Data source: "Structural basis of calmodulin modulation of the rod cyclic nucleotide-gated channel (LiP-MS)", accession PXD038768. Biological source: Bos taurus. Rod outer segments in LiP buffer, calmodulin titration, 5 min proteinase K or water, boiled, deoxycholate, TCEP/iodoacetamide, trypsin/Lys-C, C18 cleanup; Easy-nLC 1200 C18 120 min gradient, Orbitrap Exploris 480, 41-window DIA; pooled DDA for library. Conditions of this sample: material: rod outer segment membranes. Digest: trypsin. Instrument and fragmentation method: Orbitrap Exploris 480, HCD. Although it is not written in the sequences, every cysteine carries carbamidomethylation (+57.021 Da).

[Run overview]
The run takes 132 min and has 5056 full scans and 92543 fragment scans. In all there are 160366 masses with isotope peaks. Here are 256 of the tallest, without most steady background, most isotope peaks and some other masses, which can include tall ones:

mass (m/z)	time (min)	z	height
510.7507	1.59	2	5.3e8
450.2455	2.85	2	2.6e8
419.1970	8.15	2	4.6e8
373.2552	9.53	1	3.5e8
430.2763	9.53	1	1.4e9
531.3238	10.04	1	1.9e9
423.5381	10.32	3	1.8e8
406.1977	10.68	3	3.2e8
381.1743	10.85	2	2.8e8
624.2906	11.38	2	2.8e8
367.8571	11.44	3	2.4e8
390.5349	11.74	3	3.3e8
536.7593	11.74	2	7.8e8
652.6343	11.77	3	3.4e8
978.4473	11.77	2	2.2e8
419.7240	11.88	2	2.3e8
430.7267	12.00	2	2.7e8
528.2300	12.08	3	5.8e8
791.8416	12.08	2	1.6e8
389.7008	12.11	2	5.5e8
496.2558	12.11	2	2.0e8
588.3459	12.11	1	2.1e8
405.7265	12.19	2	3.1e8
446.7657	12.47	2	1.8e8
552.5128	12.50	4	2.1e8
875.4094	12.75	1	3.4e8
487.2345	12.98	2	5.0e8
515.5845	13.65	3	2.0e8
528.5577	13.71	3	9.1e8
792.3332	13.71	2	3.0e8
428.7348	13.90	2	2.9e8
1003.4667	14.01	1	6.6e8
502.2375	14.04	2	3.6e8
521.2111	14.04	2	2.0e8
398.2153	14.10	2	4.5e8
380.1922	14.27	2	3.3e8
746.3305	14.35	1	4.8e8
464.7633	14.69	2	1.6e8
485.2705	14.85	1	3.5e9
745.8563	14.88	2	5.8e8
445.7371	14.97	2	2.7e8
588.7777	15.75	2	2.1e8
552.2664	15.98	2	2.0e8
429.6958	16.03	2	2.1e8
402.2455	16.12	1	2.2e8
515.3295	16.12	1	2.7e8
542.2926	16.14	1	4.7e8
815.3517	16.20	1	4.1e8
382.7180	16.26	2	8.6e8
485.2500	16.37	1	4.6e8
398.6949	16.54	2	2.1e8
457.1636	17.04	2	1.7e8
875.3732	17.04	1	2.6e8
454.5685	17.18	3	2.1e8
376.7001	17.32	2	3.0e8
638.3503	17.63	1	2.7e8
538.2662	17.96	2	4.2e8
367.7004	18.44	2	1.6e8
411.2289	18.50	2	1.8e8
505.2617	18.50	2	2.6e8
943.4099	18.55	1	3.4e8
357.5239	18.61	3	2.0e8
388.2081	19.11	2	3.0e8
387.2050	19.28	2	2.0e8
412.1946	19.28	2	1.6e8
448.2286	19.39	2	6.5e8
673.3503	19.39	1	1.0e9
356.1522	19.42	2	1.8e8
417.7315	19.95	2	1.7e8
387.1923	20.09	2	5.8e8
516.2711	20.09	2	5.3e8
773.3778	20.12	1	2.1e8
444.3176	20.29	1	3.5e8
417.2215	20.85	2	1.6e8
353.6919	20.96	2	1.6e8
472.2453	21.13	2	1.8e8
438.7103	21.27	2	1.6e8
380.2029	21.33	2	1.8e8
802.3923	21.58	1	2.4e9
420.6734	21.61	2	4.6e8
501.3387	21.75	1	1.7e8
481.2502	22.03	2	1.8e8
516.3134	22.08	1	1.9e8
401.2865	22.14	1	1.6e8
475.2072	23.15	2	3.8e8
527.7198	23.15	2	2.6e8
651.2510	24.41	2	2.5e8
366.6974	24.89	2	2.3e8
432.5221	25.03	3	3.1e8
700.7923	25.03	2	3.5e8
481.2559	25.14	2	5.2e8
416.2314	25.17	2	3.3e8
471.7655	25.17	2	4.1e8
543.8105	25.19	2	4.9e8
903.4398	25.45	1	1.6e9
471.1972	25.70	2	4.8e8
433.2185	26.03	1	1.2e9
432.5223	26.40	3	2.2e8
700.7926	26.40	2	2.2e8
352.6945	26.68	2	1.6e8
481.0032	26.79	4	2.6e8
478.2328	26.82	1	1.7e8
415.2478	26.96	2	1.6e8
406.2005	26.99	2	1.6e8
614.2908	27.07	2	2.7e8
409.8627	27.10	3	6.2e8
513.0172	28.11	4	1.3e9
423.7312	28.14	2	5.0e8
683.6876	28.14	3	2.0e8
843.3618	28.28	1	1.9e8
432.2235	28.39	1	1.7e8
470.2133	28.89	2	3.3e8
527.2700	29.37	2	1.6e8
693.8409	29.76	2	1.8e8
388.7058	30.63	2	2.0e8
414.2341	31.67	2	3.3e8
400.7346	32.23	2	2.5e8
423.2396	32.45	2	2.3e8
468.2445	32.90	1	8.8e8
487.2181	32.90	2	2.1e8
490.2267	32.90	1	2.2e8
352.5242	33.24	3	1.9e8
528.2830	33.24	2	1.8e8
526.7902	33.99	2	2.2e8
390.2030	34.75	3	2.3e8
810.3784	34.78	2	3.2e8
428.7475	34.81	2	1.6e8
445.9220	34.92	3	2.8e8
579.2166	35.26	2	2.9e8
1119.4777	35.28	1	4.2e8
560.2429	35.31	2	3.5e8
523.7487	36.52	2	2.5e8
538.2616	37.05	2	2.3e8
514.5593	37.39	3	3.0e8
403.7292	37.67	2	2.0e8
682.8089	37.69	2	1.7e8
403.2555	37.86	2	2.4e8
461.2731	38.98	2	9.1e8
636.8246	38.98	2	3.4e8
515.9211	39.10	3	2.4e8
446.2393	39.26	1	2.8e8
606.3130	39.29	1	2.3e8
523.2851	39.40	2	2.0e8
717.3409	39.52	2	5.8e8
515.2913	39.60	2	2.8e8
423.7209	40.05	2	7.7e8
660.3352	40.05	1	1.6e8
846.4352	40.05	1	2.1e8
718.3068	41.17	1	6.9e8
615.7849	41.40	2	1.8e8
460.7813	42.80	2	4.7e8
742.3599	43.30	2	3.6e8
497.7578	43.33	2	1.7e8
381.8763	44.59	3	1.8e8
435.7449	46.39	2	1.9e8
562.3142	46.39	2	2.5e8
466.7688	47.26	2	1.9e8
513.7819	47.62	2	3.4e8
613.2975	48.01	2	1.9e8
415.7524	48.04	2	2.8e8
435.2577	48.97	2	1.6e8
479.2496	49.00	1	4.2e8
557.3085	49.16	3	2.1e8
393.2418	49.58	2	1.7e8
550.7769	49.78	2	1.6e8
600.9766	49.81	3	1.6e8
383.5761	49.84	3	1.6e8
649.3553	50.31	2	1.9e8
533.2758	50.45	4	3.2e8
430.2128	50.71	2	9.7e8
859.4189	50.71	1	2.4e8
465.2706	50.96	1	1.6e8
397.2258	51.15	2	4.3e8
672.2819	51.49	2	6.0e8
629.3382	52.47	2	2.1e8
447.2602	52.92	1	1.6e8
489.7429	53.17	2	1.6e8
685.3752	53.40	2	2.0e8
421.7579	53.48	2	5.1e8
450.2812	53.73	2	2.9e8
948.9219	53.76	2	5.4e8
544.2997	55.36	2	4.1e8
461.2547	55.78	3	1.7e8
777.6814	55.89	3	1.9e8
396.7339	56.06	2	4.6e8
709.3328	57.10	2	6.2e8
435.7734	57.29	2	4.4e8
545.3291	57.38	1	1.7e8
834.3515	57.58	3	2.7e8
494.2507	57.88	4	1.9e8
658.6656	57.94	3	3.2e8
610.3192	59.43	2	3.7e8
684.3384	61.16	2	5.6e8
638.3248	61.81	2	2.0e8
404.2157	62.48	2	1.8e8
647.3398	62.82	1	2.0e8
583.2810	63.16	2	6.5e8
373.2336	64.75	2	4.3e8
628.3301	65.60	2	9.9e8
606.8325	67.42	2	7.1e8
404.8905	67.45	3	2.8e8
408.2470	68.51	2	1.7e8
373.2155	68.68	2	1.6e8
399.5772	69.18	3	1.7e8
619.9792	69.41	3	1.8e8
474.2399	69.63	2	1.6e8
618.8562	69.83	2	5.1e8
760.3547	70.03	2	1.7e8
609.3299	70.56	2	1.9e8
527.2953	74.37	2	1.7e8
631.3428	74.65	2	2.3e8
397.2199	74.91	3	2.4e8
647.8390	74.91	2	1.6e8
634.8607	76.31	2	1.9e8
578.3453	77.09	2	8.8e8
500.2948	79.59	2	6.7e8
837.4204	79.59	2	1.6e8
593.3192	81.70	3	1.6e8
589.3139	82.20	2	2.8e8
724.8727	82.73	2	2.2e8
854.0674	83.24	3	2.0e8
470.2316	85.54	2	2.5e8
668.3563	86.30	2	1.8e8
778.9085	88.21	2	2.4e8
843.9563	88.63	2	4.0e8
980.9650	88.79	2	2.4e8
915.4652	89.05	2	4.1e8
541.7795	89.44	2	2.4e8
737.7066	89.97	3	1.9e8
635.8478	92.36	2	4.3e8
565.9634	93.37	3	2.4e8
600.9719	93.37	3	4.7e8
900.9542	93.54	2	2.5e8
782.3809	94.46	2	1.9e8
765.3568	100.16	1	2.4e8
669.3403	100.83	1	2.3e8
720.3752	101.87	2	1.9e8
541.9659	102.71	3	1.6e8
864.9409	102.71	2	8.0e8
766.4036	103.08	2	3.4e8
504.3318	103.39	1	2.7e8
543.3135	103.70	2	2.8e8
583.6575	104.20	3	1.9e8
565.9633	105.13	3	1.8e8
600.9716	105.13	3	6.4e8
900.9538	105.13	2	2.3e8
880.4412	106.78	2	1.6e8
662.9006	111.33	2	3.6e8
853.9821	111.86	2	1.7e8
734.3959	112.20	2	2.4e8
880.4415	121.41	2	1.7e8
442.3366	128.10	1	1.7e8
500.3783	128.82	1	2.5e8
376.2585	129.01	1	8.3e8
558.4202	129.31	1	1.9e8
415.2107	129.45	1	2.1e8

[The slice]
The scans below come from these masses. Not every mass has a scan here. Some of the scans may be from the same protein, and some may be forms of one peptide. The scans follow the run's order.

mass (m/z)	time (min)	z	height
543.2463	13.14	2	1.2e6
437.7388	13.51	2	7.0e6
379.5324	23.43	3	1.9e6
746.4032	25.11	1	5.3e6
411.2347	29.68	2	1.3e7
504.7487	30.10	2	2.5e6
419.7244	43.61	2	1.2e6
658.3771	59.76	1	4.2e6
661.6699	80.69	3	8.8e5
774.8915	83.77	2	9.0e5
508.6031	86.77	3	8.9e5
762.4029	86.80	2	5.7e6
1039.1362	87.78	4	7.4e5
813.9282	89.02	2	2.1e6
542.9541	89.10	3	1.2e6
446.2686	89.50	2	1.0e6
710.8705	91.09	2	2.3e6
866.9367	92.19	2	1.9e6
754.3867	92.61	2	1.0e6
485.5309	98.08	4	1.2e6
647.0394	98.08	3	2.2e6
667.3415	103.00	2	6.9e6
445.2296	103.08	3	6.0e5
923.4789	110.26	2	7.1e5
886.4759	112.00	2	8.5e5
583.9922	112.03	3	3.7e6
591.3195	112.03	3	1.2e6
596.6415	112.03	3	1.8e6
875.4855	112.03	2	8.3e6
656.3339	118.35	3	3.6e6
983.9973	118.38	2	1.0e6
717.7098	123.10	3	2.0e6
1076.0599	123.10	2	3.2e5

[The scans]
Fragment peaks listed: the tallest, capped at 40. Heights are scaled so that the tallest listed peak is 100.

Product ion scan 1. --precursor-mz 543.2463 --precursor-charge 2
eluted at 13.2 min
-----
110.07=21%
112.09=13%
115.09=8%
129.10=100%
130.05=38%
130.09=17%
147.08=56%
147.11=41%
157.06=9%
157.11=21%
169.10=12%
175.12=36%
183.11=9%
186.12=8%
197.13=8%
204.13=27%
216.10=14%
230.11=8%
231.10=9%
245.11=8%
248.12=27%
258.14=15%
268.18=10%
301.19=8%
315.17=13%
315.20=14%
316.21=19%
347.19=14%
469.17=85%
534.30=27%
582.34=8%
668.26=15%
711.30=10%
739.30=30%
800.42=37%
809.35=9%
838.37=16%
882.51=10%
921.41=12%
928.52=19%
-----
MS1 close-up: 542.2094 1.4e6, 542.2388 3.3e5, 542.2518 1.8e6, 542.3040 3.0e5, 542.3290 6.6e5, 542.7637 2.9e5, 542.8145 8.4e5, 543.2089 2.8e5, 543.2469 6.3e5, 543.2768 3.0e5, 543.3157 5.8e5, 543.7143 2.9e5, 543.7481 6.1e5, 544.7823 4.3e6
Top candidate: no reliable match

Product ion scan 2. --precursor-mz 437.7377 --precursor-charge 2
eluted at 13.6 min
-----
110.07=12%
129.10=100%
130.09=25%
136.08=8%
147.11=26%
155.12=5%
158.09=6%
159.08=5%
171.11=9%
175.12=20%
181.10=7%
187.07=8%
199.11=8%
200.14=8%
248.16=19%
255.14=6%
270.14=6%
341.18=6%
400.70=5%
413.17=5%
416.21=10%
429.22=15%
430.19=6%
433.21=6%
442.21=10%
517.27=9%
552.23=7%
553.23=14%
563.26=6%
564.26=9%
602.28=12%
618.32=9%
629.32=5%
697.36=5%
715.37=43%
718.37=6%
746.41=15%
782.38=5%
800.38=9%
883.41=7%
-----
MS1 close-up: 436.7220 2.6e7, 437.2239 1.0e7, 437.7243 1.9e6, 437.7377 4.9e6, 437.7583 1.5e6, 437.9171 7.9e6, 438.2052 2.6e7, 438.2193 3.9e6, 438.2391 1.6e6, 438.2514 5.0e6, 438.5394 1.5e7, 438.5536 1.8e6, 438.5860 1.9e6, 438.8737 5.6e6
Top candidate: RCVGGVAR
Confidence in the match: leaning
Next best: none found
Interpreted peaks:
  158.09 y1-17
  175.12 y1
  416.21 b3
  429.22 prec-17^2+
  629.32 b6
  718.37 y7

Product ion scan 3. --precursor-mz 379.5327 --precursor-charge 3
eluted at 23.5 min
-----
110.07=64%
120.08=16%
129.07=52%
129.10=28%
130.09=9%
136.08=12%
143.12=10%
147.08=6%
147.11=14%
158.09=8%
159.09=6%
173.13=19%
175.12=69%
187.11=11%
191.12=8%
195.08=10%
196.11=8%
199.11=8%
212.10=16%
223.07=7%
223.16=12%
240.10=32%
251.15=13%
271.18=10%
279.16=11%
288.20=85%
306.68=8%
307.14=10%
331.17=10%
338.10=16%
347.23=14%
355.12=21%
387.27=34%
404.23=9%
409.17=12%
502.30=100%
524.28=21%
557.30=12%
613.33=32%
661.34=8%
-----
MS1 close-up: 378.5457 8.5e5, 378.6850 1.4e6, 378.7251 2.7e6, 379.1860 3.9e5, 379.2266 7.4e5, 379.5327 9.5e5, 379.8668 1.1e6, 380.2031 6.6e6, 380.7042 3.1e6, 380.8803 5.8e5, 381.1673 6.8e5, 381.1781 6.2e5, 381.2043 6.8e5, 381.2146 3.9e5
Top candidate: KAFEHSVYR
Confidence in the match: fairly confident
Next best: none found
Interpreted peaks:
  110.07 Imm-H
  120.08 Imm-F
  136.08 Imm-Y
  158.09 y1-17
  175.12 y1
  331.17 y5^2+
  524.28 y4
  661.34 y5

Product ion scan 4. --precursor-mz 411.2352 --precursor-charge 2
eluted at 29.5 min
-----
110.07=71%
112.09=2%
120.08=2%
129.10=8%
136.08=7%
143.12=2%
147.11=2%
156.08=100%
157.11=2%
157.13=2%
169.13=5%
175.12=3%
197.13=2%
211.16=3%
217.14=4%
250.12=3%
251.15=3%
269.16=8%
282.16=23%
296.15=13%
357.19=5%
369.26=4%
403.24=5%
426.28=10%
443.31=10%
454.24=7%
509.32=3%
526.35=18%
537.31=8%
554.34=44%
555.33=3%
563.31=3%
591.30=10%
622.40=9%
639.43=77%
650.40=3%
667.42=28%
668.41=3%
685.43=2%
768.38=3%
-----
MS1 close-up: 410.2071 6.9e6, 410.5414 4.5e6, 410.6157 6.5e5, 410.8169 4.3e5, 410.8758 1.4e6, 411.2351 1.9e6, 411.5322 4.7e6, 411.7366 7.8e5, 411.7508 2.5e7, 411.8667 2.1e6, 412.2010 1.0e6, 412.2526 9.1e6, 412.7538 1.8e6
Top candidate: none found

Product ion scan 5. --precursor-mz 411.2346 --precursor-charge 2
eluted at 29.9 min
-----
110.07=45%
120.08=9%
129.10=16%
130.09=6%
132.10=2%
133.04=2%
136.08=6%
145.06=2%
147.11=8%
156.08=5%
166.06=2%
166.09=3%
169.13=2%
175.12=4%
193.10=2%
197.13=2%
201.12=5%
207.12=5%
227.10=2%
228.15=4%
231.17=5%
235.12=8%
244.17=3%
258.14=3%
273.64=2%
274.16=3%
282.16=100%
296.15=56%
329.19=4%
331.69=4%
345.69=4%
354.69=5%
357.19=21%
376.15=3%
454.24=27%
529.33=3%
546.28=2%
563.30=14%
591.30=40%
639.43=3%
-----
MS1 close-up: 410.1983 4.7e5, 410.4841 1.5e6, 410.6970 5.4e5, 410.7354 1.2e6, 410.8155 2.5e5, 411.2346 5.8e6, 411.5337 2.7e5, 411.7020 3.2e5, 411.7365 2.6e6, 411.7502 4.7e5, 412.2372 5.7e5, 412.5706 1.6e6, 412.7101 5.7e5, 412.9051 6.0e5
Top candidate: RAEPHVL
Confidence in the match: fairly confident
Next best: none found
Interpreted peaks:
  110.07 Imm-H
  132.10 y1
  207.12 int(PH-28)
  227.10 int(EP)
  228.15 b2
  231.17 y2
  235.12 int(PH)
  296.15 b5^2+
  329.19 a3
  345.69 b6^2+
  357.19 b3
  454.24 b4
  563.30 a5
  591.30 b5

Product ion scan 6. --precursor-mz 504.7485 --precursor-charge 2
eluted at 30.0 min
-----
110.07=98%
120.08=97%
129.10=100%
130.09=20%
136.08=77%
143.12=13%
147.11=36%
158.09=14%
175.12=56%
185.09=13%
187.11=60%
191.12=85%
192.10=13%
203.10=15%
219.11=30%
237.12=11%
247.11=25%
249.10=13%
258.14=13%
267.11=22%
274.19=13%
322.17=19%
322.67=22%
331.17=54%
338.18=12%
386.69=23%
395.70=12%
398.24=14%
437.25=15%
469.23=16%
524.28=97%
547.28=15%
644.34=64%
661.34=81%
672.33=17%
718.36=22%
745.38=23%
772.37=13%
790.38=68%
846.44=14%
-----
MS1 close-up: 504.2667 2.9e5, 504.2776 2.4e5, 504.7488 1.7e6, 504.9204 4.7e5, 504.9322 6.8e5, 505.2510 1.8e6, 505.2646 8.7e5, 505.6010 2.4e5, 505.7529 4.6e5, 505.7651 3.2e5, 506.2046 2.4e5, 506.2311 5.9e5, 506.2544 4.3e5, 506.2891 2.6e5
Against scan 3, the neutral mass is about 128.09 Da lighter. Shared peaks include scan 3's y1, y4, y5 and y5^2+.
Top candidate: AFEHSVYR
Confidence in the match: confident
Next best: none found
Interpreted peaks:
  110.07 Imm-H
  120.08 Imm-F
  136.08 Imm-Y
  158.09 y1-17
  175.12 y1
  187.11 int(SV)
  191.12 a2
  219.11 b2
  249.10 int(EH-18)
  267.11 int(EH)
  322.17 y5-18^2+
  331.17 y5^2+
  338.18 y2
  386.69 y6-18^2+
  395.70 y6^2+
  437.25 y3
  469.23 y7^2+
  524.28 y4
  661.34 y5
  772.37 y6-18
  790.38 y6

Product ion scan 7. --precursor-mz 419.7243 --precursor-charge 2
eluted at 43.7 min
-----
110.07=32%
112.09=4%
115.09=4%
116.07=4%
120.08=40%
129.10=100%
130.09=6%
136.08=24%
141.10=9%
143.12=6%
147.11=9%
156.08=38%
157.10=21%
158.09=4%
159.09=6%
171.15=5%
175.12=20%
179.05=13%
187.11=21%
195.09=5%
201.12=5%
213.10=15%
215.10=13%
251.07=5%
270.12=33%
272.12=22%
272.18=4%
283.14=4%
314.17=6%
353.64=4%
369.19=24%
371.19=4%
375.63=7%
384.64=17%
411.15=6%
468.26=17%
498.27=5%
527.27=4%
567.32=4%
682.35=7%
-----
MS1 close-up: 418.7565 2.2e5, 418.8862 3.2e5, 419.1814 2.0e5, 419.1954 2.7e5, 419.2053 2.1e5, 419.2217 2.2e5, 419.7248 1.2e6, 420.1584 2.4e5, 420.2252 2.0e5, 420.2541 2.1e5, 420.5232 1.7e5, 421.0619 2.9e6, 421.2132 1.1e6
Top candidate: GVDVVVGGH
Confidence in the match: confident
Next best: none found
Interpreted peaks:
  110.07 Imm-H
  129.10 a2
  156.08 y1
  157.10 b2
  187.11 int(VD-28)
  195.09 y2-18
  213.10 y2
  215.10 int(VD)
  270.12 y3
  272.12 b3
  314.17 int(VDV)
  369.19 y4
  371.19 b4
  468.26 y5
  567.32 y6
  682.35 y7

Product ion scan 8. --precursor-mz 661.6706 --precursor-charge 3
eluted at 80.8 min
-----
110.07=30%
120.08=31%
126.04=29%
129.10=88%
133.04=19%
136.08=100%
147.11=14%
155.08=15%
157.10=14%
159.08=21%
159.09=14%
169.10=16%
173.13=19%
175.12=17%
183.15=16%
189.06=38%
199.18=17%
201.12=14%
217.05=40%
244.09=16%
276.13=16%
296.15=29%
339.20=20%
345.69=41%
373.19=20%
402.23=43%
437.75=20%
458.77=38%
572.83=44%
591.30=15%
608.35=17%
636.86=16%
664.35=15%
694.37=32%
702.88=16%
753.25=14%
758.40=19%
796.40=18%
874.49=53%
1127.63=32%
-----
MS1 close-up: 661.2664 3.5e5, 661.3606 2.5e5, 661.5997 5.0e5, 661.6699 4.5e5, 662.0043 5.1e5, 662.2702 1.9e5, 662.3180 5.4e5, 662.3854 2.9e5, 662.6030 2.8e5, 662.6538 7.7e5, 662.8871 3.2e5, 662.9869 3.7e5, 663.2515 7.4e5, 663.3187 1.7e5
Relative to scan 5, the neutral mass is about 1161.54 Da heavier. Shared peaks include that scan's b5, b5^2+ and b6^2+.
Top candidate: RAEPHVLLLDAGDQYQGT
Confidence in the match: confident
Next best: none found
Interpreted peaks:
  110.07 Imm-H
  136.08 Imm-Y
  159.08 y2-18
  244.09 int(DQ)
  296.15 b5^2+
  345.69 b6^2+
  402.23 b7^2+
  458.77 b8^2+
  572.83 b10^2+
  591.30 b5
  608.35 b11^2+
  636.86 b12^2+
  694.37 b13^2+
  758.40 b14^2+

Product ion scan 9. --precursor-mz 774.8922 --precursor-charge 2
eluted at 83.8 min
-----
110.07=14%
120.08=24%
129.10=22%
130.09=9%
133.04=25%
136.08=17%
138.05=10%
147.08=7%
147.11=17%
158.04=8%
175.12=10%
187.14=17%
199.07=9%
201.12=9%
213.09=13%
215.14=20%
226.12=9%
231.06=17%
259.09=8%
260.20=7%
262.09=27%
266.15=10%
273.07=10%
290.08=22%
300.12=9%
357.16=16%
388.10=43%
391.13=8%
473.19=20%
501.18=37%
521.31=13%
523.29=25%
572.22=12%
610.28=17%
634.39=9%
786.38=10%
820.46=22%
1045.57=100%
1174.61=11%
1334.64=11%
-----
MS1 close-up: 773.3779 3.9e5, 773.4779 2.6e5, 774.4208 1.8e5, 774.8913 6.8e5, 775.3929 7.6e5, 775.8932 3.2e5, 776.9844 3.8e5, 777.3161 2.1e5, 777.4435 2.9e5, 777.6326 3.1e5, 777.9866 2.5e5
Top candidate: ITCEPQGEINFLK
Confidence in the match: confident
Next best: none found
Interpreted peaks:
  120.08 Imm-F
  129.10 y1-18
  130.09 y1-17
  133.04 Imm-C(cam)
  147.11 y1
  187.14 a2
  215.14 b2
  226.12 int(PQ)
  260.20 y2
  262.09 int(TC)
  290.08 int(CE)
  357.16 b3-18
  391.13 int(TCE)
  521.31 y4
  523.29 y9^2+
  634.39 y5
  820.46 y7
  1045.57 y9
  1174.61 y10
  1334.64 y11

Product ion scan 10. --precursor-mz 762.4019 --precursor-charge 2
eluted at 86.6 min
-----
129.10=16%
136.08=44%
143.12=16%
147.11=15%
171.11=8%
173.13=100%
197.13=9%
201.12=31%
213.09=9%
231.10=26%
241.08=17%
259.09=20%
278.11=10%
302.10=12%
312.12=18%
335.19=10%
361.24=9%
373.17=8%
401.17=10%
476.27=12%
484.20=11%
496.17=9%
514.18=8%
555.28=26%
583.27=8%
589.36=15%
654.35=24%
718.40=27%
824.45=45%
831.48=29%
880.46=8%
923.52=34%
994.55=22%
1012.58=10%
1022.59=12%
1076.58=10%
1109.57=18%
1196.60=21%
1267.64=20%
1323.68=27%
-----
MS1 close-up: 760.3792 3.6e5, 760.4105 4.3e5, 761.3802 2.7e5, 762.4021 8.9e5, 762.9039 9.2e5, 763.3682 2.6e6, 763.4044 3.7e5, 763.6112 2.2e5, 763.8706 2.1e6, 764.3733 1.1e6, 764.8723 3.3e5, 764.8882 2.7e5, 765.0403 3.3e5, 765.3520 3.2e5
Top candidate: TVGDEVVGIVGYTSK
Confidence in the match: confident
Next best: none found
Interpreted peaks:
  129.10 y1-18
  136.08 Imm-Y
  143.12 int(GI-28)
  147.11 y1
  171.11 int(GI)
  173.13 a2
  201.12 b2
  302.10 int(GDE)
  335.19 y3
  373.17 b4
  401.17 int(VGDE)
  484.20 b5-18
  555.28 y5
  583.27 b6-18
  654.35 y6
  824.45 y8
  923.52 y9
  1022.59 y10
  1323.68 y13

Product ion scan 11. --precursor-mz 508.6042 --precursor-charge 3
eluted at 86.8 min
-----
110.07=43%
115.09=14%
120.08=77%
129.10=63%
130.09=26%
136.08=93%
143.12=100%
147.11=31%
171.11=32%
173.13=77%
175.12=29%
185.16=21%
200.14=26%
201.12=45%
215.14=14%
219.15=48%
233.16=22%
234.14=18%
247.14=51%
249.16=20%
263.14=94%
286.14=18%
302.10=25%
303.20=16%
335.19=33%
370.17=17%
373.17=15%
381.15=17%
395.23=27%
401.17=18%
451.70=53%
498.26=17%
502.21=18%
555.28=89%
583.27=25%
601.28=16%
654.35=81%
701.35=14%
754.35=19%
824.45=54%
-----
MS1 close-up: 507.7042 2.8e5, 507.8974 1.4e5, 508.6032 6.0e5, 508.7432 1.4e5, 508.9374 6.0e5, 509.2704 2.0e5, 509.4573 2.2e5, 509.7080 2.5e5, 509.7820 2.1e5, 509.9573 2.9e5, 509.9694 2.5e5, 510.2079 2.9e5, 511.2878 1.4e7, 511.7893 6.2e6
Same neutral mass as scan 10, in a different charge state and at about the same time. Recurring here: scan 10's b2, b4, y1, y3, y5, y6 and y8.
Top candidate: TVGDEVVGIVGYTSK
Confidence in the match: confident
Next best: none found
Interpreted peaks:
  129.10 y1-18
  130.09 y1-17
  136.08 Imm-Y
  143.12 int(GI-28)
  147.11 y1
  171.11 int(GI)
  173.13 a2
  201.12 b2
  234.14 y2
  302.10 int(GDE)
  335.19 y3
  373.17 b4
  401.17 int(VGDE)
  498.26 y4
  502.21 b5
  555.28 y5
  583.27 b6-18
  601.28 b6
  654.35 y6
  824.45 y8

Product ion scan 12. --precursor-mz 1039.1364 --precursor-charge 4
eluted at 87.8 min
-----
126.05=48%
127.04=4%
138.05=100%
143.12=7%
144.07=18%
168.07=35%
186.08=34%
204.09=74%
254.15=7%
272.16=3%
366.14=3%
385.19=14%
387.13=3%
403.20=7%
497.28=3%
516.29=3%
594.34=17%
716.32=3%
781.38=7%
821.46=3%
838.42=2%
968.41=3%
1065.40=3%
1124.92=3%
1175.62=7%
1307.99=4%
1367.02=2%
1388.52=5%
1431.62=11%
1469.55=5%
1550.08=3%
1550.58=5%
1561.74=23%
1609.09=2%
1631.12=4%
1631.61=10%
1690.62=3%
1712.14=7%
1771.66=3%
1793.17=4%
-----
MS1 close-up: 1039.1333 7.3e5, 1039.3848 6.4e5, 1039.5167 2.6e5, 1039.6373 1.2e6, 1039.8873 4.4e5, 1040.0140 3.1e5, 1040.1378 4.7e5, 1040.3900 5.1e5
Top candidate: not identified

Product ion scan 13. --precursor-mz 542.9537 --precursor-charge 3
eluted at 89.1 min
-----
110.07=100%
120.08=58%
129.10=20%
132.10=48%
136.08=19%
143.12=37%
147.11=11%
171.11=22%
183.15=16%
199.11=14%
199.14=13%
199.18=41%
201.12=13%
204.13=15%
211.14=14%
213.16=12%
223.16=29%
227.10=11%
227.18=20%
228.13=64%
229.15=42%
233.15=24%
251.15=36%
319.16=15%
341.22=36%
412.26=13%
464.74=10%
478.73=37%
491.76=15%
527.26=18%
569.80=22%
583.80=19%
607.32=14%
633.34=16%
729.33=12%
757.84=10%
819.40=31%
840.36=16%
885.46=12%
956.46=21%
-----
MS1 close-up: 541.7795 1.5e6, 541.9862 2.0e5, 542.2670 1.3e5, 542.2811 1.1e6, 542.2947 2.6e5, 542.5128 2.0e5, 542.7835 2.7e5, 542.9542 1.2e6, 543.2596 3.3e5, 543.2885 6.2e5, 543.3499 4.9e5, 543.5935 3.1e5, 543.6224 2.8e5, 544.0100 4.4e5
Top candidate: HLEINPDHPIVETL
Confidence in the match: confident
Next best: none found
Interpreted peaks:
  110.07 Imm-H
  132.10 y1
  223.16 a2
  233.15 y2
  251.15 b2
  478.73 b8^2+
  527.26 b9^2+
  583.80 b10^2+
  607.32 b5
  633.34 b11^2+
  819.40 b7
  956.46 b8

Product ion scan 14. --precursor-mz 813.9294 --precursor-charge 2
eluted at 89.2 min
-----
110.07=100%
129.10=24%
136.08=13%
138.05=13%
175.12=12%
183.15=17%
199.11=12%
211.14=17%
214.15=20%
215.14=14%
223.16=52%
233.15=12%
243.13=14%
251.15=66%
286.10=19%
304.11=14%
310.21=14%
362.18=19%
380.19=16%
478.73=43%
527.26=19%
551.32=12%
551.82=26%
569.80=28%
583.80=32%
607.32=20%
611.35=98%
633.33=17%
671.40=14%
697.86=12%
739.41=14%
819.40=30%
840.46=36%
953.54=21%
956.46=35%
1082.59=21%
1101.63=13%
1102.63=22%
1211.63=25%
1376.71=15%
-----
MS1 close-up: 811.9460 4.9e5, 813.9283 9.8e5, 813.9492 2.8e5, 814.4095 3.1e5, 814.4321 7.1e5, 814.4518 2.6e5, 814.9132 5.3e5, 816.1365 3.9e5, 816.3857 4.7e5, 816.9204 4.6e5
Same neutral mass as scan 13, in a different charge state and at about the same time. The peaks in common include that scan's b5, b7, b8, b8^2+, b9^2+, b10^2+, b11^2+ and y2.
Top candidate: HLEINPDHPIVETL
Confidence in the match: confident
Next best: none found
Interpreted peaks:
  110.07 Imm-H
  183.15 int(PI-28)
  211.14 int(PI)
  215.14 y2-18
  223.16 a2
  233.15 y2
  243.13 int(LE)
  251.15 b2
  310.21 int(PIV)
  362.18 b3-18
  380.19 b3
  478.73 b8^2+
  527.26 b9^2+
  583.80 b10^2+
  607.32 b5
  633.33 b11^2+
  671.40 y6
  697.86 b12^2+
  819.40 b7
  956.46 b8
  1376.71 y12

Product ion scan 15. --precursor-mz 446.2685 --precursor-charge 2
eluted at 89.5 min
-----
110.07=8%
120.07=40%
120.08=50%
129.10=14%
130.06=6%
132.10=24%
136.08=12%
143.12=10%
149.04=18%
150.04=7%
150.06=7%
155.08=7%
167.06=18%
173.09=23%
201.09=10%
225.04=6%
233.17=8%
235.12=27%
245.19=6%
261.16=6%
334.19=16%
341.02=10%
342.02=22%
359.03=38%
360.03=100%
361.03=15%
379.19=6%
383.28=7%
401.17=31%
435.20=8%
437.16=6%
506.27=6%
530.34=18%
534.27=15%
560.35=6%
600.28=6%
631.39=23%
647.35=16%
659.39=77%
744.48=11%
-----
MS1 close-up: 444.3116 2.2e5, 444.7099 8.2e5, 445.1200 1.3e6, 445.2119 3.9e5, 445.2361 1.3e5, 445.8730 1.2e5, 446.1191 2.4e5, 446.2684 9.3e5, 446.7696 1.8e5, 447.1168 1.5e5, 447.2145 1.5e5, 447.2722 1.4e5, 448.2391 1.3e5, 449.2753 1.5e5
Top candidate: AEPHVLLL
Confidence in the match: leaning
Next best: none found
Interpreted peaks:
  110.07 Imm-H
  132.10 y1
  173.09 a2
  201.09 b2
  245.19 y2
  435.20 b4
  506.27 a5
  534.27 b5
  647.35 b6

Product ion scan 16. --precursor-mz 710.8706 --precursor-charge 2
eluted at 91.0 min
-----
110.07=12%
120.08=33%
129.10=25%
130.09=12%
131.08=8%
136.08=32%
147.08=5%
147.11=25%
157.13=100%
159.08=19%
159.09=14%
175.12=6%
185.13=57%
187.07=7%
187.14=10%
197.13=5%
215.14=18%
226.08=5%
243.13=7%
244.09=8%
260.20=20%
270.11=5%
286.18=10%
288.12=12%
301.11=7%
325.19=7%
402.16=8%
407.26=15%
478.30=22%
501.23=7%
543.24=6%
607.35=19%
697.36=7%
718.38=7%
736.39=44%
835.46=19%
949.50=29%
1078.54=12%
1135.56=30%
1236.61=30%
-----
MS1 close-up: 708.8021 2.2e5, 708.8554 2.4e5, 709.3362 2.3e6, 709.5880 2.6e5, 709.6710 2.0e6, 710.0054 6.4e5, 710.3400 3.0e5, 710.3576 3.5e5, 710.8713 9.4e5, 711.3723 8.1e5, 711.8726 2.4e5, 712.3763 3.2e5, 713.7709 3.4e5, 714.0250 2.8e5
Top candidate: ALTGENVEEAFLK
Confidence in the match: confident
Next best: none found
Interpreted peaks:
  120.08 Imm-F
  129.10 y1-18
  130.09 y1-17
  131.08 int(TG-28)
  147.11 y1
  157.13 a2
  159.08 int(TG)
  185.13 b2
  187.07 int(GE)
  187.14 int(LT-28)
  197.13 int(LT-18)
  215.14 int(LT)
  226.08 int(EN-18)
  244.09 int(EN)
  260.20 y2
  270.11 int(TGE-18)
  286.18 b3
  288.12 int(TGE)
  301.11 int(GEN)
  325.19 b4-18
  402.16 int(TGEN)
  407.26 y3
  478.30 y4
  607.35 y5
  718.38 y6-18
  736.39 y6
  835.46 y7
  949.50 y8
  1078.54 y9
  1135.56 y10
  1236.61 y11

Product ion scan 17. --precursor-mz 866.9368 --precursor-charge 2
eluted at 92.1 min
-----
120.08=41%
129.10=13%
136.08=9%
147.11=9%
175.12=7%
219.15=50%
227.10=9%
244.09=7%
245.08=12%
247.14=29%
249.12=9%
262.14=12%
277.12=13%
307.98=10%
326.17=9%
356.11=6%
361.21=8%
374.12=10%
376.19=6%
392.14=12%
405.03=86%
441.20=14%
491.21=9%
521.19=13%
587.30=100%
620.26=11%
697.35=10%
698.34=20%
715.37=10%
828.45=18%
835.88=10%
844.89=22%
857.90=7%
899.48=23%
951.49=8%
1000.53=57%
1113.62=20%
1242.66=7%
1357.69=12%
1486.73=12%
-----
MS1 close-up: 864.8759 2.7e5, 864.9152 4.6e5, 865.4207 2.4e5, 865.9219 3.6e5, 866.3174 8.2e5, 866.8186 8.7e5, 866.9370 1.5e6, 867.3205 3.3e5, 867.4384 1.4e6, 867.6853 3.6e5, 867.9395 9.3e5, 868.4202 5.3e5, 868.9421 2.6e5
Top candidate: VFEDEITALQPEVDK
Confidence in the match: confident
Next best: none found
Interpreted peaks:
  120.08 Imm-F
  129.10 y1-18
  147.11 y1
  219.15 a2
  227.10 int(PE)
  245.08 int(ED)
  247.14 b2
  249.12 int(FE-28)
  262.14 y2
  277.12 int(FE)
  326.17 int(PEV)
  356.11 int(EDE-18)
  361.21 y3
  374.12 int(EDE)
  376.19 b3
  392.14 int(FED)
  441.20 int(PEVD)
  491.21 b4
  521.19 int(FEDE)
  587.30 y5
  620.26 b5
  697.35 y6-18
  698.34 y6-17
  715.37 y6
  828.45 y7
  899.48 y8
  1000.53 y9
  1113.62 y10
  1242.66 y11
  1357.69 y12
  1486.73 y13

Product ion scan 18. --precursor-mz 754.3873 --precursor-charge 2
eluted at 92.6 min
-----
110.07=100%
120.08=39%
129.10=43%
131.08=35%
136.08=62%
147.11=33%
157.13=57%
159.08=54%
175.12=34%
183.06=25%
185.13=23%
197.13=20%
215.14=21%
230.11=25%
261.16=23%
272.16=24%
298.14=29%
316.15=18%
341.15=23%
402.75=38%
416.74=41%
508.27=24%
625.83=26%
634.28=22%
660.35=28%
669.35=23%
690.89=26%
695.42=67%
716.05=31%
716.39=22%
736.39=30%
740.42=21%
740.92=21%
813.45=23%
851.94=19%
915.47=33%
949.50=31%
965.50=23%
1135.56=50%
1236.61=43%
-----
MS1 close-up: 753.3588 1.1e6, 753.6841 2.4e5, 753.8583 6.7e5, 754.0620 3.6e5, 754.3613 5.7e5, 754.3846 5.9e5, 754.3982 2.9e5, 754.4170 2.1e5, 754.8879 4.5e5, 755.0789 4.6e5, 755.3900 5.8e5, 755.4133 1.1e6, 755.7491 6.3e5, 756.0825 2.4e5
Compared with scan 16, this peptide measures about 87.03 Da heavier. Recurring here: scan 16's y1, y6, y8, y10 and y11. Moved by the same mass: that scan's b2 to 272.16 (b3 here).
Top candidate: SALTGENVEEAFLK
Confidence in the match: fairly confident
Next best: none found
Interpreted peaks:
  120.08 Imm-F
  129.10 y1-18
  131.08 a2
  147.11 y1
  159.08 b2
  272.16 b3
  736.39 y6
  949.50 y8
  1135.56 y10
  1236.61 y11

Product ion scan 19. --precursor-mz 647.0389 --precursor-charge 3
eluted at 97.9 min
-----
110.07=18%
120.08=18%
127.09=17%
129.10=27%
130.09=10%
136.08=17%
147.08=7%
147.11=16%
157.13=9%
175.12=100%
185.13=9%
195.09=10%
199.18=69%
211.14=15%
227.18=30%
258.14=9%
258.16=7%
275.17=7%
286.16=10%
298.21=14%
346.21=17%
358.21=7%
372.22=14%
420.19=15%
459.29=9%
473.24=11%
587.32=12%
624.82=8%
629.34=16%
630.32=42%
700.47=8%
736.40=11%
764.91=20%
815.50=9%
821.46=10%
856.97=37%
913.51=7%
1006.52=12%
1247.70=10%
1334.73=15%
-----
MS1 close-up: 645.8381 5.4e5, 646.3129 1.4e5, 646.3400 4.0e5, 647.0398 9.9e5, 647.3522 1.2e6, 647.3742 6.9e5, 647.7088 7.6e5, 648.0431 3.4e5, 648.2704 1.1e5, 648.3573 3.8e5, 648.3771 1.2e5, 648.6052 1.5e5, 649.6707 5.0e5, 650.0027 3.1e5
Top candidate: IIALGHSGFEVDKLIAQK
Confidence in the match: confident
Next best: none found
Interpreted peaks:
  110.07 Imm-H
  120.08 Imm-F
  129.10 y1-18
  130.09 y1-17
  147.11 y1
  157.13 int(IA-28)
  185.13 int(IA)
  195.09 int(GH)
  199.18 a2
  227.18 b2
  258.14 y2-17
  275.17 y2
  298.21 b3
  346.21 y3
  459.29 y4
  700.47 y6
  736.40 y13^2+
  764.91 y14^2+
  815.50 y7
  856.97 y16^2+
  913.51 y17^2+
  1247.70 y11
  1334.73 y12

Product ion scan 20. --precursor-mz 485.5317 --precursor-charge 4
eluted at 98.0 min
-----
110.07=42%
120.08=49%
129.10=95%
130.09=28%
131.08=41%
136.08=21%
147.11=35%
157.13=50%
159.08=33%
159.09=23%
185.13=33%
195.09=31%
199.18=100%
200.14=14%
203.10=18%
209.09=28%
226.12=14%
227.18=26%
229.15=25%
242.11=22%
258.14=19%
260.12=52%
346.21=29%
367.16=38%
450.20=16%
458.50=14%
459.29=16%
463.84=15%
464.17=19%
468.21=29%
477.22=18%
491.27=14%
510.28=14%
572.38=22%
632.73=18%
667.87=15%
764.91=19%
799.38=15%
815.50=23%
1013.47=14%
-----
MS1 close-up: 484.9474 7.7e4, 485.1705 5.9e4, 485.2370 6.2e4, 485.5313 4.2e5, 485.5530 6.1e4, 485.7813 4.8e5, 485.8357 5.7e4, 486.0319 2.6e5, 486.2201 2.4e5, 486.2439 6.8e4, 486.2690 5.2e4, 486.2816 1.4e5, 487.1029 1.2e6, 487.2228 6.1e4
Same neutral mass as scan 19, in a different charge state and at about the same time. The peaks in common include scan 19's b2, y1, y3, y4, y7 and y14^2+.
Top candidate: IIALGHSGFEVDKLIAQK
Confidence in the match: confident
Next best: none found
Interpreted peaks:
  110.07 Imm-H
  120.08 Imm-F
  129.10 y1-18
  130.09 y1-17
  147.11 y1
  199.18 a2
  227.18 b2
  258.14 y2-17
  346.21 y3
  459.29 y4
  491.27 y13^3+
  510.28 y14^3+
  572.38 y5
  667.87 y12^2+
  764.91 y14^2+
  815.50 y7

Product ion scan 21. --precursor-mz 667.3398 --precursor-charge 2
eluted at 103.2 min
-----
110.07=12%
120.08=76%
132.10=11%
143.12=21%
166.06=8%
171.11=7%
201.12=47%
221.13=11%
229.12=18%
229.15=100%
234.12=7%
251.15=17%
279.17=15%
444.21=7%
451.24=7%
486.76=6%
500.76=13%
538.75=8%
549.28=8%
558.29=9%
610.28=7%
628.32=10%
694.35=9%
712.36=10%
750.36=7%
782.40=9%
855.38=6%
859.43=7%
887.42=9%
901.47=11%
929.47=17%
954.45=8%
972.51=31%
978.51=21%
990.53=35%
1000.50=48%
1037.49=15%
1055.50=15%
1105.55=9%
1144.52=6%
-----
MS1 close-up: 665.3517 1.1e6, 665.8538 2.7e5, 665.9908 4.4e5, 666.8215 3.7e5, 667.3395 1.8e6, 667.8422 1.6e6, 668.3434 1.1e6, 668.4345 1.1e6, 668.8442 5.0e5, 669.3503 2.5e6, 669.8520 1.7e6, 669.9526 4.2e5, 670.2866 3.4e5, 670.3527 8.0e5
Top candidate: DLDPEREVTFL
Confidence in the match: fairly confident
Next best: none found
Interpreted peaks:
  120.08 Imm-F
  132.10 y1
  201.12 a2
  229.12 b2
  279.17 y2
  486.76 y8-18^2+
  712.36 int(PEREVT)
  855.38 b7
  954.45 b8
  972.51 y8-18
  990.53 y8
  1037.49 b9-18
  1055.50 b9
  1105.55 y9

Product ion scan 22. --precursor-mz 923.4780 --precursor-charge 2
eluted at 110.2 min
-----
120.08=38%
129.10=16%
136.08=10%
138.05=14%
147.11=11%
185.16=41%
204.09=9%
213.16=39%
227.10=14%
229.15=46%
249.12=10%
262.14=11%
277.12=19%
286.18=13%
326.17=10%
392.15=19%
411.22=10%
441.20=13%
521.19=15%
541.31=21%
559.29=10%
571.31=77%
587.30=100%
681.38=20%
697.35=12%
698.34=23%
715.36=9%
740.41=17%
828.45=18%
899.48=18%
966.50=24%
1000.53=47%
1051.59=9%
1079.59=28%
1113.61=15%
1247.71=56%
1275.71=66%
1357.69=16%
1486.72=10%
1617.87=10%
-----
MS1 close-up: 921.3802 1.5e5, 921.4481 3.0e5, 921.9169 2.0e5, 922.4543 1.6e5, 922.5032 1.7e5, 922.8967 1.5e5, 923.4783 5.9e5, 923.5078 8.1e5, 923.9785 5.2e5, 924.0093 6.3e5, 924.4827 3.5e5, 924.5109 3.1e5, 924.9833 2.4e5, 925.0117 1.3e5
Compared with scan 17, the neutral mass is about 113.08 Da heavier. Shared peaks include that scan's y5, y6, y7, y8, y9, y10, y12 and y13.
Top candidate: LVFEDEITALQPEVDK
Confidence in the match: confident
Next best: none found
Interpreted peaks:
  120.08 Imm-F
  129.10 y1-18
  147.11 y1
  185.16 a2
  213.16 b2
  227.10 int(PE)
  249.12 int(FE-28)
  262.14 y2
  277.12 int(FE)
  286.18 int(ITA)
  326.17 int(PEV)
  392.15 int(FED)
  441.20 int(PEVD)
  521.19 int(FEDE)
  587.30 y5
  697.35 y6-18
  698.34 y6-17
  715.36 y6
  828.45 y7
  899.48 y8
  1000.53 y9
  1113.61 y10
  1357.69 y12
  1486.72 y13

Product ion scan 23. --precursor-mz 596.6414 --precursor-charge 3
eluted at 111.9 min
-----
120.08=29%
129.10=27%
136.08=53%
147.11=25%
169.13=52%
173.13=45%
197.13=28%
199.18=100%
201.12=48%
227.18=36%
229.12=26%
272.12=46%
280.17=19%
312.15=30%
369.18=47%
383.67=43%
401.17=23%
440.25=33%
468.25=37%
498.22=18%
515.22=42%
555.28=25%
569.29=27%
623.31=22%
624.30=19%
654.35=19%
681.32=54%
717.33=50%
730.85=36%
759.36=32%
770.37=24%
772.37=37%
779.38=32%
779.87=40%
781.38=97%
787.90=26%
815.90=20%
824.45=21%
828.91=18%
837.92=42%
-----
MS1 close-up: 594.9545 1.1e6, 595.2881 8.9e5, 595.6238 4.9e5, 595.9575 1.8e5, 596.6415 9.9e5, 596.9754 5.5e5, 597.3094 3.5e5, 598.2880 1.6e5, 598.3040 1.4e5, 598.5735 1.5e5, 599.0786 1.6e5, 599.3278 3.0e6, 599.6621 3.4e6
Relative to scan 11, this peptide measures about 264.11 Da heavier. The peaks in common include scan 11's y1, y5, y6 and y8.
Top candidate: ILTVGDEVVGIVGYTSK with a calcium ion in place of two protons (+37.947 Da); the site is not settled
Confidence in the match: fairly confident
Next best: none found
Interpreted peaks:
  129.10 y1-18
  136.08 Imm-Y
  147.11 y1
  199.18 a2
  227.18 b2
  555.28 y5
  654.35 y6
  681.32 y13^2+
  730.85 y14^2+
  772.37 y15-18^2+
  781.38 y15^2+
  824.45 y8
  828.91 y16-18^2+
  837.92 y16^2+

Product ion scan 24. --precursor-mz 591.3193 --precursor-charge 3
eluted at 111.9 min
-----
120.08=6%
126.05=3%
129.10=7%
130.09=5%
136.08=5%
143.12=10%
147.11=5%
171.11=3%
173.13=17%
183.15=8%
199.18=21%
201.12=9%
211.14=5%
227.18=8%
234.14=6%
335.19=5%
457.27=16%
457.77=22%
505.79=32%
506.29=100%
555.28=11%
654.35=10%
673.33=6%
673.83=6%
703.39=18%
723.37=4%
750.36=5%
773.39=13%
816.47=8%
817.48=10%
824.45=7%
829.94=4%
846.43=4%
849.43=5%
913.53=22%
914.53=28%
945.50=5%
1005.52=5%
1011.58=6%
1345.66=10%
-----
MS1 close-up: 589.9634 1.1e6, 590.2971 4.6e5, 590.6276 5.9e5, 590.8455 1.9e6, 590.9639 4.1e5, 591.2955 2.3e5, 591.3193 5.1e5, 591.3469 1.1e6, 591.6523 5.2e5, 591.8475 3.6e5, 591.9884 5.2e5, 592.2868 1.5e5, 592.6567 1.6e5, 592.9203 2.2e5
Relative to scan 23, the neutral mass is about 15.97 Da lighter. Shared peaks include scan 23's b2, y1, y5, y6 and y8. Shifted by that mass, divided by the ion's charge: scan 23's y13^2+ to 673.33, y15^2+ to 773.39, y16^2+ to 829.94.
Top candidate: ILTVGDEVVGIVGYTSK with a sodium ion in place of a proton (+21.982 Da); the site is not settled
Confidence in the match: fairly confident
Next best: none found
Interpreted peaks:
  129.10 y1-18
  130.09 y1-17
  136.08 Imm-Y
  147.11 y1
  199.18 a2
  227.18 b2
  234.14 y2
  335.19 y3
  555.28 y5
  654.35 y6
  673.33 y13^2+
  673.83 y13^2+ isotope
  750.36 b7
  773.39 y15^2+
  824.45 y8
  829.94 y16^2+
  849.43 b8
  1005.52 b10
  1345.66 y13

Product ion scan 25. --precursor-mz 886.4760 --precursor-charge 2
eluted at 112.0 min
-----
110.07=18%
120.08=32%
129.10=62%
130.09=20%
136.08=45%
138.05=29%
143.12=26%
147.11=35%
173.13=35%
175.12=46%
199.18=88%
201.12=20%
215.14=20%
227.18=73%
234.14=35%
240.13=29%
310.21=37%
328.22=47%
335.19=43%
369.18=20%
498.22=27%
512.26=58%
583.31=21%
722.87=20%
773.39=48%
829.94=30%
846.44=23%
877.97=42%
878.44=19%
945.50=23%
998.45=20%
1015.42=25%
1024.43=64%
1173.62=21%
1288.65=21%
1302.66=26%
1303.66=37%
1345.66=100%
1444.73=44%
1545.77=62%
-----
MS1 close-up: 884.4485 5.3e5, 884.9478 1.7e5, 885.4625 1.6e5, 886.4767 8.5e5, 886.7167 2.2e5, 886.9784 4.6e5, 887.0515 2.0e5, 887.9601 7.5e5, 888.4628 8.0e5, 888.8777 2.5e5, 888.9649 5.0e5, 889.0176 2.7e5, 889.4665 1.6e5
The same neutral mass and time as scan 24, whose b2, y2, y3, y13, y15^2+ and y16^2+ are here too. So it is probably the same peptide, though this scan can't settle it alone.
Top candidate: not identified

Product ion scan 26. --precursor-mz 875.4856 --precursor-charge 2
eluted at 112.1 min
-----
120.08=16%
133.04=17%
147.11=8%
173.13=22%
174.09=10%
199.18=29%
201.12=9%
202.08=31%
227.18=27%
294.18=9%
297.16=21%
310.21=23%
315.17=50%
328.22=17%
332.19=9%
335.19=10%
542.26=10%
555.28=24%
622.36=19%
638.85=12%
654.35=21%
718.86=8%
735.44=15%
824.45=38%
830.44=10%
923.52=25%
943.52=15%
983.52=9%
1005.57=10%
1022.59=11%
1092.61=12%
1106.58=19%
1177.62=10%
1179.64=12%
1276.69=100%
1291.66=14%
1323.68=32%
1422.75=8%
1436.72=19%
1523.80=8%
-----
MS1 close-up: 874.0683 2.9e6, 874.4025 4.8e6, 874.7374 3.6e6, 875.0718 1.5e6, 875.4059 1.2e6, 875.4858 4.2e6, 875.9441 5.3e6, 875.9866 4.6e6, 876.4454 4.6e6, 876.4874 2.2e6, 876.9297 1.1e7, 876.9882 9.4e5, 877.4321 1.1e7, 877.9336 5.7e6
Compared with scan 24, this peptide measures about 21.98 Da lighter. The peaks in common include that scan's b2, y1, y3, y5, y6 and y8. Shifted by that mass: that scan's y13 to 1323.68.
Top candidate: ILTVGDEVVGIVGYTSK
Confidence in the match: confident
Next best: none found
Interpreted peaks:
  147.11 y1
  199.18 a2
  227.18 b2
  310.21 b3-18
  328.22 b3
  335.19 y3
  555.28 y5
  654.35 y6
  824.45 y8
  923.52 y9
  1022.59 y10
  1323.68 y13
  1422.75 y14
  1523.80 y15
Probable co-eluting peptide: NSLCPSSGNVITNLFK (2+), giving b2 202.08, y2 294.18, b3 315.17, y5 622.36, y6 735.44, y9 1005.57, y10 1092.61, y11 1179.64, y12 1276.69, y13 1436.72

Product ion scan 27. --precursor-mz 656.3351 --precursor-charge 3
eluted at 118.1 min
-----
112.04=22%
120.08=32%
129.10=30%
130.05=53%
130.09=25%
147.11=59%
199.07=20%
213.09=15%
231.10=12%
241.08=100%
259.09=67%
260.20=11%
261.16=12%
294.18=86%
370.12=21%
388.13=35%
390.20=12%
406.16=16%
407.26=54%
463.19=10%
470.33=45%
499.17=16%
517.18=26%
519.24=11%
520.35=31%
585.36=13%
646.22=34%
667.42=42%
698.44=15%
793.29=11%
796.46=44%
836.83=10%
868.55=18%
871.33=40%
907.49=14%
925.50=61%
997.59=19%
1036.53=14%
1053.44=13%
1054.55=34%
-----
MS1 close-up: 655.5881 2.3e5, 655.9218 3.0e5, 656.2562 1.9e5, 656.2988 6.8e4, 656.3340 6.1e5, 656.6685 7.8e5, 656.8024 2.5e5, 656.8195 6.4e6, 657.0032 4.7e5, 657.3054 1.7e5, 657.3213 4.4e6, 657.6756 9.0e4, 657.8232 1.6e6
Top candidate: GNHEFDNGVEGLIDPLLK
Confidence in the match: fairly confident
Next best: none found
Interpreted peaks:
  120.08 Imm-F
  129.10 y1-18
  130.09 y1-17
  147.11 y1
  260.20 y2
  470.33 y4
  585.36 y5
  698.44 y6
  868.55 y8
  871.33 b8
  997.59 y9

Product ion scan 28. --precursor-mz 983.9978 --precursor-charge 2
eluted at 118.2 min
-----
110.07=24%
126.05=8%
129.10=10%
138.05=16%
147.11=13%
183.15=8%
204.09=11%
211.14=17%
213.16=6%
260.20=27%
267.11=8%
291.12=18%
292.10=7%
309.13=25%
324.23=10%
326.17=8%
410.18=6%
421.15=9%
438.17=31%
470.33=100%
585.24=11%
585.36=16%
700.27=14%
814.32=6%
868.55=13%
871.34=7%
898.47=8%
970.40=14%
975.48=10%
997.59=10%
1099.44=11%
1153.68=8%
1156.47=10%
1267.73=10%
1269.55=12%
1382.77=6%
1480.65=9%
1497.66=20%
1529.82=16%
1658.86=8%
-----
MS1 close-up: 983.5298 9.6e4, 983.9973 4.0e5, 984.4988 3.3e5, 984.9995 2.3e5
The same neutral mass as scan 27, in a different charge state and at about the same time. Shared peaks include that scan's b8, y1, y2, y4, y5, y8 and y9.
Top candidate: GNHEFDNGVEGLIDPLLK
Confidence in the match: confident
Next best: none found
Interpreted peaks:
  110.07 Imm-H
  129.10 y1-18
  147.11 y1
  183.15 int(PL-28)
  211.14 int(PL)
  260.20 y2
  267.11 int(HE)
  291.12 b3-18
  292.10 b3-17
  309.13 b3
  324.23 int(PLL)
  326.17 int(IDP)
  410.18 a4
  421.15 b4-17
  438.17 b4
  470.33 y4
  585.24 b5
  585.36 y5
  700.27 b6
  814.32 b7
  868.55 y8
  871.34 b8
  898.47 y16^2+
  970.40 b9
  975.48 prec-17^2+
  997.59 y9
  1099.44 b10
  1153.68 y11
  1156.47 b11
  1267.73 y12
  1269.55 b12
  1382.77 y13
  1480.65 b14-17
  1497.66 b14
  1529.82 y14
  1658.86 y15

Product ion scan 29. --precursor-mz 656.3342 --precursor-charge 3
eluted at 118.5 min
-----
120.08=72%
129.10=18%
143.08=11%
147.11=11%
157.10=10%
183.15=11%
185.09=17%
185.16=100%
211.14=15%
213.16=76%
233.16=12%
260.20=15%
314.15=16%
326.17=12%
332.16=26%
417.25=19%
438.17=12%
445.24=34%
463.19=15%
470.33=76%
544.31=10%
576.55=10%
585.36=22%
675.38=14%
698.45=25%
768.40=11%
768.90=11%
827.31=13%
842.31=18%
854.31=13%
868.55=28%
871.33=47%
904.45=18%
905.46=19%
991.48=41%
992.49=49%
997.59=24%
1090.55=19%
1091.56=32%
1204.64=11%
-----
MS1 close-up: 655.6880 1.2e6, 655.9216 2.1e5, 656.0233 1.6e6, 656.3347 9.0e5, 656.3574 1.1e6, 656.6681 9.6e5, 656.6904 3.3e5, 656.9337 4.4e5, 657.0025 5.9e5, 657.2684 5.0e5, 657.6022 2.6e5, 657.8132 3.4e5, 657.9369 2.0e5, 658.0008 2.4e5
Same neutral mass as scan 28, in a different charge state and at about the same time. Recurring here: that scan's b4, b8, y1, y2, y4, y5, y8 and y9.
Top candidate: GNHEFDNGVEGLIDPLLK
Confidence in the match: confident
Next best: none found
Interpreted peaks:
  120.08 Imm-F
  129.10 y1-18
  147.11 y1
  260.20 y2
  326.17 int(IDP)
  438.17 b4
  470.33 y4
  585.36 y5
  698.45 y6
  854.31 b8-17
  868.55 y8
  871.33 b8
  997.59 y9

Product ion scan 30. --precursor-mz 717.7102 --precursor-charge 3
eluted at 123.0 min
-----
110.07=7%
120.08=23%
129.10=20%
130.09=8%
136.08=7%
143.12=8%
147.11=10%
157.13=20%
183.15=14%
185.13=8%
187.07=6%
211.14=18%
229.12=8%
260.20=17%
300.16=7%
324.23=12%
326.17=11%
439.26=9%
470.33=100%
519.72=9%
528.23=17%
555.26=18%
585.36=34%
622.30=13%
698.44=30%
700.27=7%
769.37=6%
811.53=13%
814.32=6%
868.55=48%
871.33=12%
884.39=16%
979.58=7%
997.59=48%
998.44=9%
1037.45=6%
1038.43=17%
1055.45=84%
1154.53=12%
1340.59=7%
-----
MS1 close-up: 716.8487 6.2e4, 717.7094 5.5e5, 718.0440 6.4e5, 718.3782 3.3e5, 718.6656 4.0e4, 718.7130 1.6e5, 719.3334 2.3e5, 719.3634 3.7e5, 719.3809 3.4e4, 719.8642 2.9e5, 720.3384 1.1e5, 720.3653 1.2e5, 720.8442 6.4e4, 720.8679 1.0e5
Compared with scan 27, this peptide measures about 184.13 Da heavier. Shared peaks include that scan's y1, y2, y4, y5, y6, y8 and y9. Moved by the same mass: that scan's b8 to 1055.45 (b10 here).
Top candidate: ALGNHEFDNGVEGLIDPLLK
Confidence in the match: confident
Next best: none found
Interpreted peaks:
  110.07 Imm-H
  120.08 Imm-F
  129.10 y1-18
  130.09 y1-17
  147.11 y1
  157.13 a2
  183.15 int(PL-28)
  185.13 b2
  187.07 int(EG)
  211.14 int(PL)
  229.12 int(VE)
  260.20 y2
  300.16 int(EGL)
  324.23 int(PLL)
  326.17 int(IDP)
  439.26 int(LIDP)
  470.33 y4
  528.23 b10^2+
  585.36 y5
  622.30 b6
  698.44 y6
  769.37 b7
  811.53 y7
  868.55 y8
  884.39 b8
  979.58 y9-18
  997.59 y9
  998.44 b9
  1037.45 b10-18
  1038.43 b10-17
  1055.45 b10
  1154.53 b11
  1340.59 b13

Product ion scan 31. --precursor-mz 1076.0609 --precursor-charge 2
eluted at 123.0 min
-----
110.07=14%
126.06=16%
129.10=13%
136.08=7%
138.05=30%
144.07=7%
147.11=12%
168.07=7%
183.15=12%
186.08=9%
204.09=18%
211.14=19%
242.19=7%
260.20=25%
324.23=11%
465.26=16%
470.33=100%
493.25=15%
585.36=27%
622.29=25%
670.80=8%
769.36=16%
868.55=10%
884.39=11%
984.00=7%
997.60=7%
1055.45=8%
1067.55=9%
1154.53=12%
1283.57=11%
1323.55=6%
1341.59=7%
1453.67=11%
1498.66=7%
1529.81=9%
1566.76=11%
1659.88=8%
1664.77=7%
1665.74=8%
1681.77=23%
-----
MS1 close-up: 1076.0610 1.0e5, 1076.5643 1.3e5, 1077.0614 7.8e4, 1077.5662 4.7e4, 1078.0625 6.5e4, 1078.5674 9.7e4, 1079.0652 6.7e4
Same neutral mass as scan 30, at another charge and at about the same time. Shared peaks include that scan's b10, b11, y1, y2, y4, y5, y8 and y9.
Top candidate: ALGNHEFDNGVEGLIDPLLK
Confidence in the match: confident
Next best: none found
Interpreted peaks:
  110.07 Imm-H
  129.10 y1-18
  147.11 y1
  183.15 int(PL-28)
  211.14 int(PL)
  242.19 y2-18
  260.20 y2
  324.23 int(PLL)
  465.26 a5
  470.33 y4
  493.25 b5
  585.36 y5
  622.29 b6
  670.80 b13^2+
  769.36 b7
  868.55 y8
  884.39 b8
  984.00 y18^2+
  997.60 y9
  1055.45 b10
  1067.55 prec-17^2+
  1154.53 b11
  1283.57 b12
  1323.55 b13-17
  1453.67 b14
  1529.81 y14
  1566.76 b15
  1664.77 b16-17
  1681.77 b16

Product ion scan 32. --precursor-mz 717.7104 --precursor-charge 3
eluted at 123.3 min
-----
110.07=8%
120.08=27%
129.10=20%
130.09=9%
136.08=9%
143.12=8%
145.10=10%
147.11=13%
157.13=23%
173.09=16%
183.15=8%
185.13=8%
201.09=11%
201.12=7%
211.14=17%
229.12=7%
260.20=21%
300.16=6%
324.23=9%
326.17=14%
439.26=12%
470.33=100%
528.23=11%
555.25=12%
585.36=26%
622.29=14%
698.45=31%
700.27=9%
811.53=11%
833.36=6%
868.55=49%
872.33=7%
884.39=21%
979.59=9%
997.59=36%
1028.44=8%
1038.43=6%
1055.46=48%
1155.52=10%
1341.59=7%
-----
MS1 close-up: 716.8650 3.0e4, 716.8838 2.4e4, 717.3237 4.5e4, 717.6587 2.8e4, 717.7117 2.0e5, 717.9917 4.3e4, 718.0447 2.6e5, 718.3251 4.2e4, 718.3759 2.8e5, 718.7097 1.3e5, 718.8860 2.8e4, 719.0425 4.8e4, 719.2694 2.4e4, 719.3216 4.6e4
Same precursor as scan 30 and at about the same time. Shared peaks include that scan's y1, y2, y4, y5, y6, y7, y8 and y9.
Top candidate: ALGNHEFDNGVEGLIDPLLK
Confidence in the match: confident
Next best: none found
Interpreted peaks:
  110.07 Imm-H
  120.08 Imm-F
  129.10 y1-18
  130.09 y1-17
  147.11 y1
  157.13 a2
  183.15 int(PL-28)
  185.13 b2
  201.12 int(VE-28)
  211.14 int(PL)
  229.12 int(VE)
  260.20 y2
  300.16 int(EGL)
  324.23 int(PLL)
  326.17 int(IDP)
  439.26 int(LIDP)
  470.33 y4
  528.23 b10^2+
  585.36 y5
  622.29 b6
  698.45 y6
  811.53 y7
  868.55 y8
  884.39 b8
  979.59 y9-18
  997.59 y9
  1038.43 b10-17
  1055.46 b10

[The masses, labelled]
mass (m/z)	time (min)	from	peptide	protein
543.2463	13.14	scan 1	unknown	-
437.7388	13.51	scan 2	RCVGGVAR (uncertain)	NT5E, if the peptide is right
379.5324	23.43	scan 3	KAFEHSVYR	a variant or close relative of NT5E
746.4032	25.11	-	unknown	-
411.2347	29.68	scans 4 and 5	RAEPHVL	NT5E
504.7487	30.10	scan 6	AFEHSVYR	a variant or close relative of NT5E
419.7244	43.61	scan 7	GVDVVVGGH	NT5E
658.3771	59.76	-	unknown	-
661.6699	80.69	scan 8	RAEPHVLLLDAGDQYQGT	NT5E
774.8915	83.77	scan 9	ITCEPQGEINFLK	ITGA6
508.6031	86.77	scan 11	TVGDEVVGIVGYTSK	NT5E
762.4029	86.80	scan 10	TVGDEVVGIVGYTSK	NT5E
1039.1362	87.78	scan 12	unknown	-
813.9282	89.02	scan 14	HLEINPDHPIVETL	HSP90AB1
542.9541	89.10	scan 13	HLEINPDHPIVETL	HSP90AB1
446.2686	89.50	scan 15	AEPHVLLL (uncertain)	NT5E, if the peptide is right
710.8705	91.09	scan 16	ALTGENVEEAFLK	RAB4B
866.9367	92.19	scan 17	VFEDEITALQPEVDK	NT5E
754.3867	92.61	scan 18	SALTGENVEEAFLK	RAB4B
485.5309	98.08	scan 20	IIALGHSGFEVDKLIAQK	NT5E
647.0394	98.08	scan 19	IIALGHSGFEVDKLIAQK	NT5E
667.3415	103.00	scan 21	DLDPEREVTFL	RAB4B
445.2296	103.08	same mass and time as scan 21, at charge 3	DLDPEREVTFL	RAB4B
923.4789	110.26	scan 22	LVFEDEITALQPEVDK	NT5E
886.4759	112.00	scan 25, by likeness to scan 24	ILTVGDEVVGIVGYTSK with a sodium ion in place of a proton (+21.982 Da) (unlocalised)	NT5E
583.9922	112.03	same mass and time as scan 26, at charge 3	ILTVGDEVVGIVGYTSK	NT5E
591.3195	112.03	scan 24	ILTVGDEVVGIVGYTSK with a sodium ion in place of a proton (+21.982 Da) (unlocalised)	NT5E
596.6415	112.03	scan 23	ILTVGDEVVGIVGYTSK with a calcium ion in place of two protons (+37.947 Da); the site is not settled	NT5E
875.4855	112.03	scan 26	ILTVGDEVVGIVGYTSK	NT5E
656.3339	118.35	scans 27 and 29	GNHEFDNGVEGLIDPLLK	NT5E
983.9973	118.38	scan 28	GNHEFDNGVEGLIDPLLK	NT5E
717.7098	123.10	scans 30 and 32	ALGNHEFDNGVEGLIDPLLK	NT5E
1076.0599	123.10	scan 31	ALGNHEFDNGVEGLIDPLLK	NT5E

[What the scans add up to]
- Scans 3, 5, 6, 7, 8, 10, 11, 17, 19, 20, 22, 23, 24, 26, 27, 28, 29, 30, 31 and 32: 12 peptides of 5'-nucleotidase (NT5E, Q05927) or of its close relatives. Scans 2 and 15 may belong here too.
- Scans 16, 18 and 21: 3 peptides of Ras-related protein Rab-4 (RAB4B, Q0II28). These scans cover residues 124-134 and 151-164 of its 213 residues.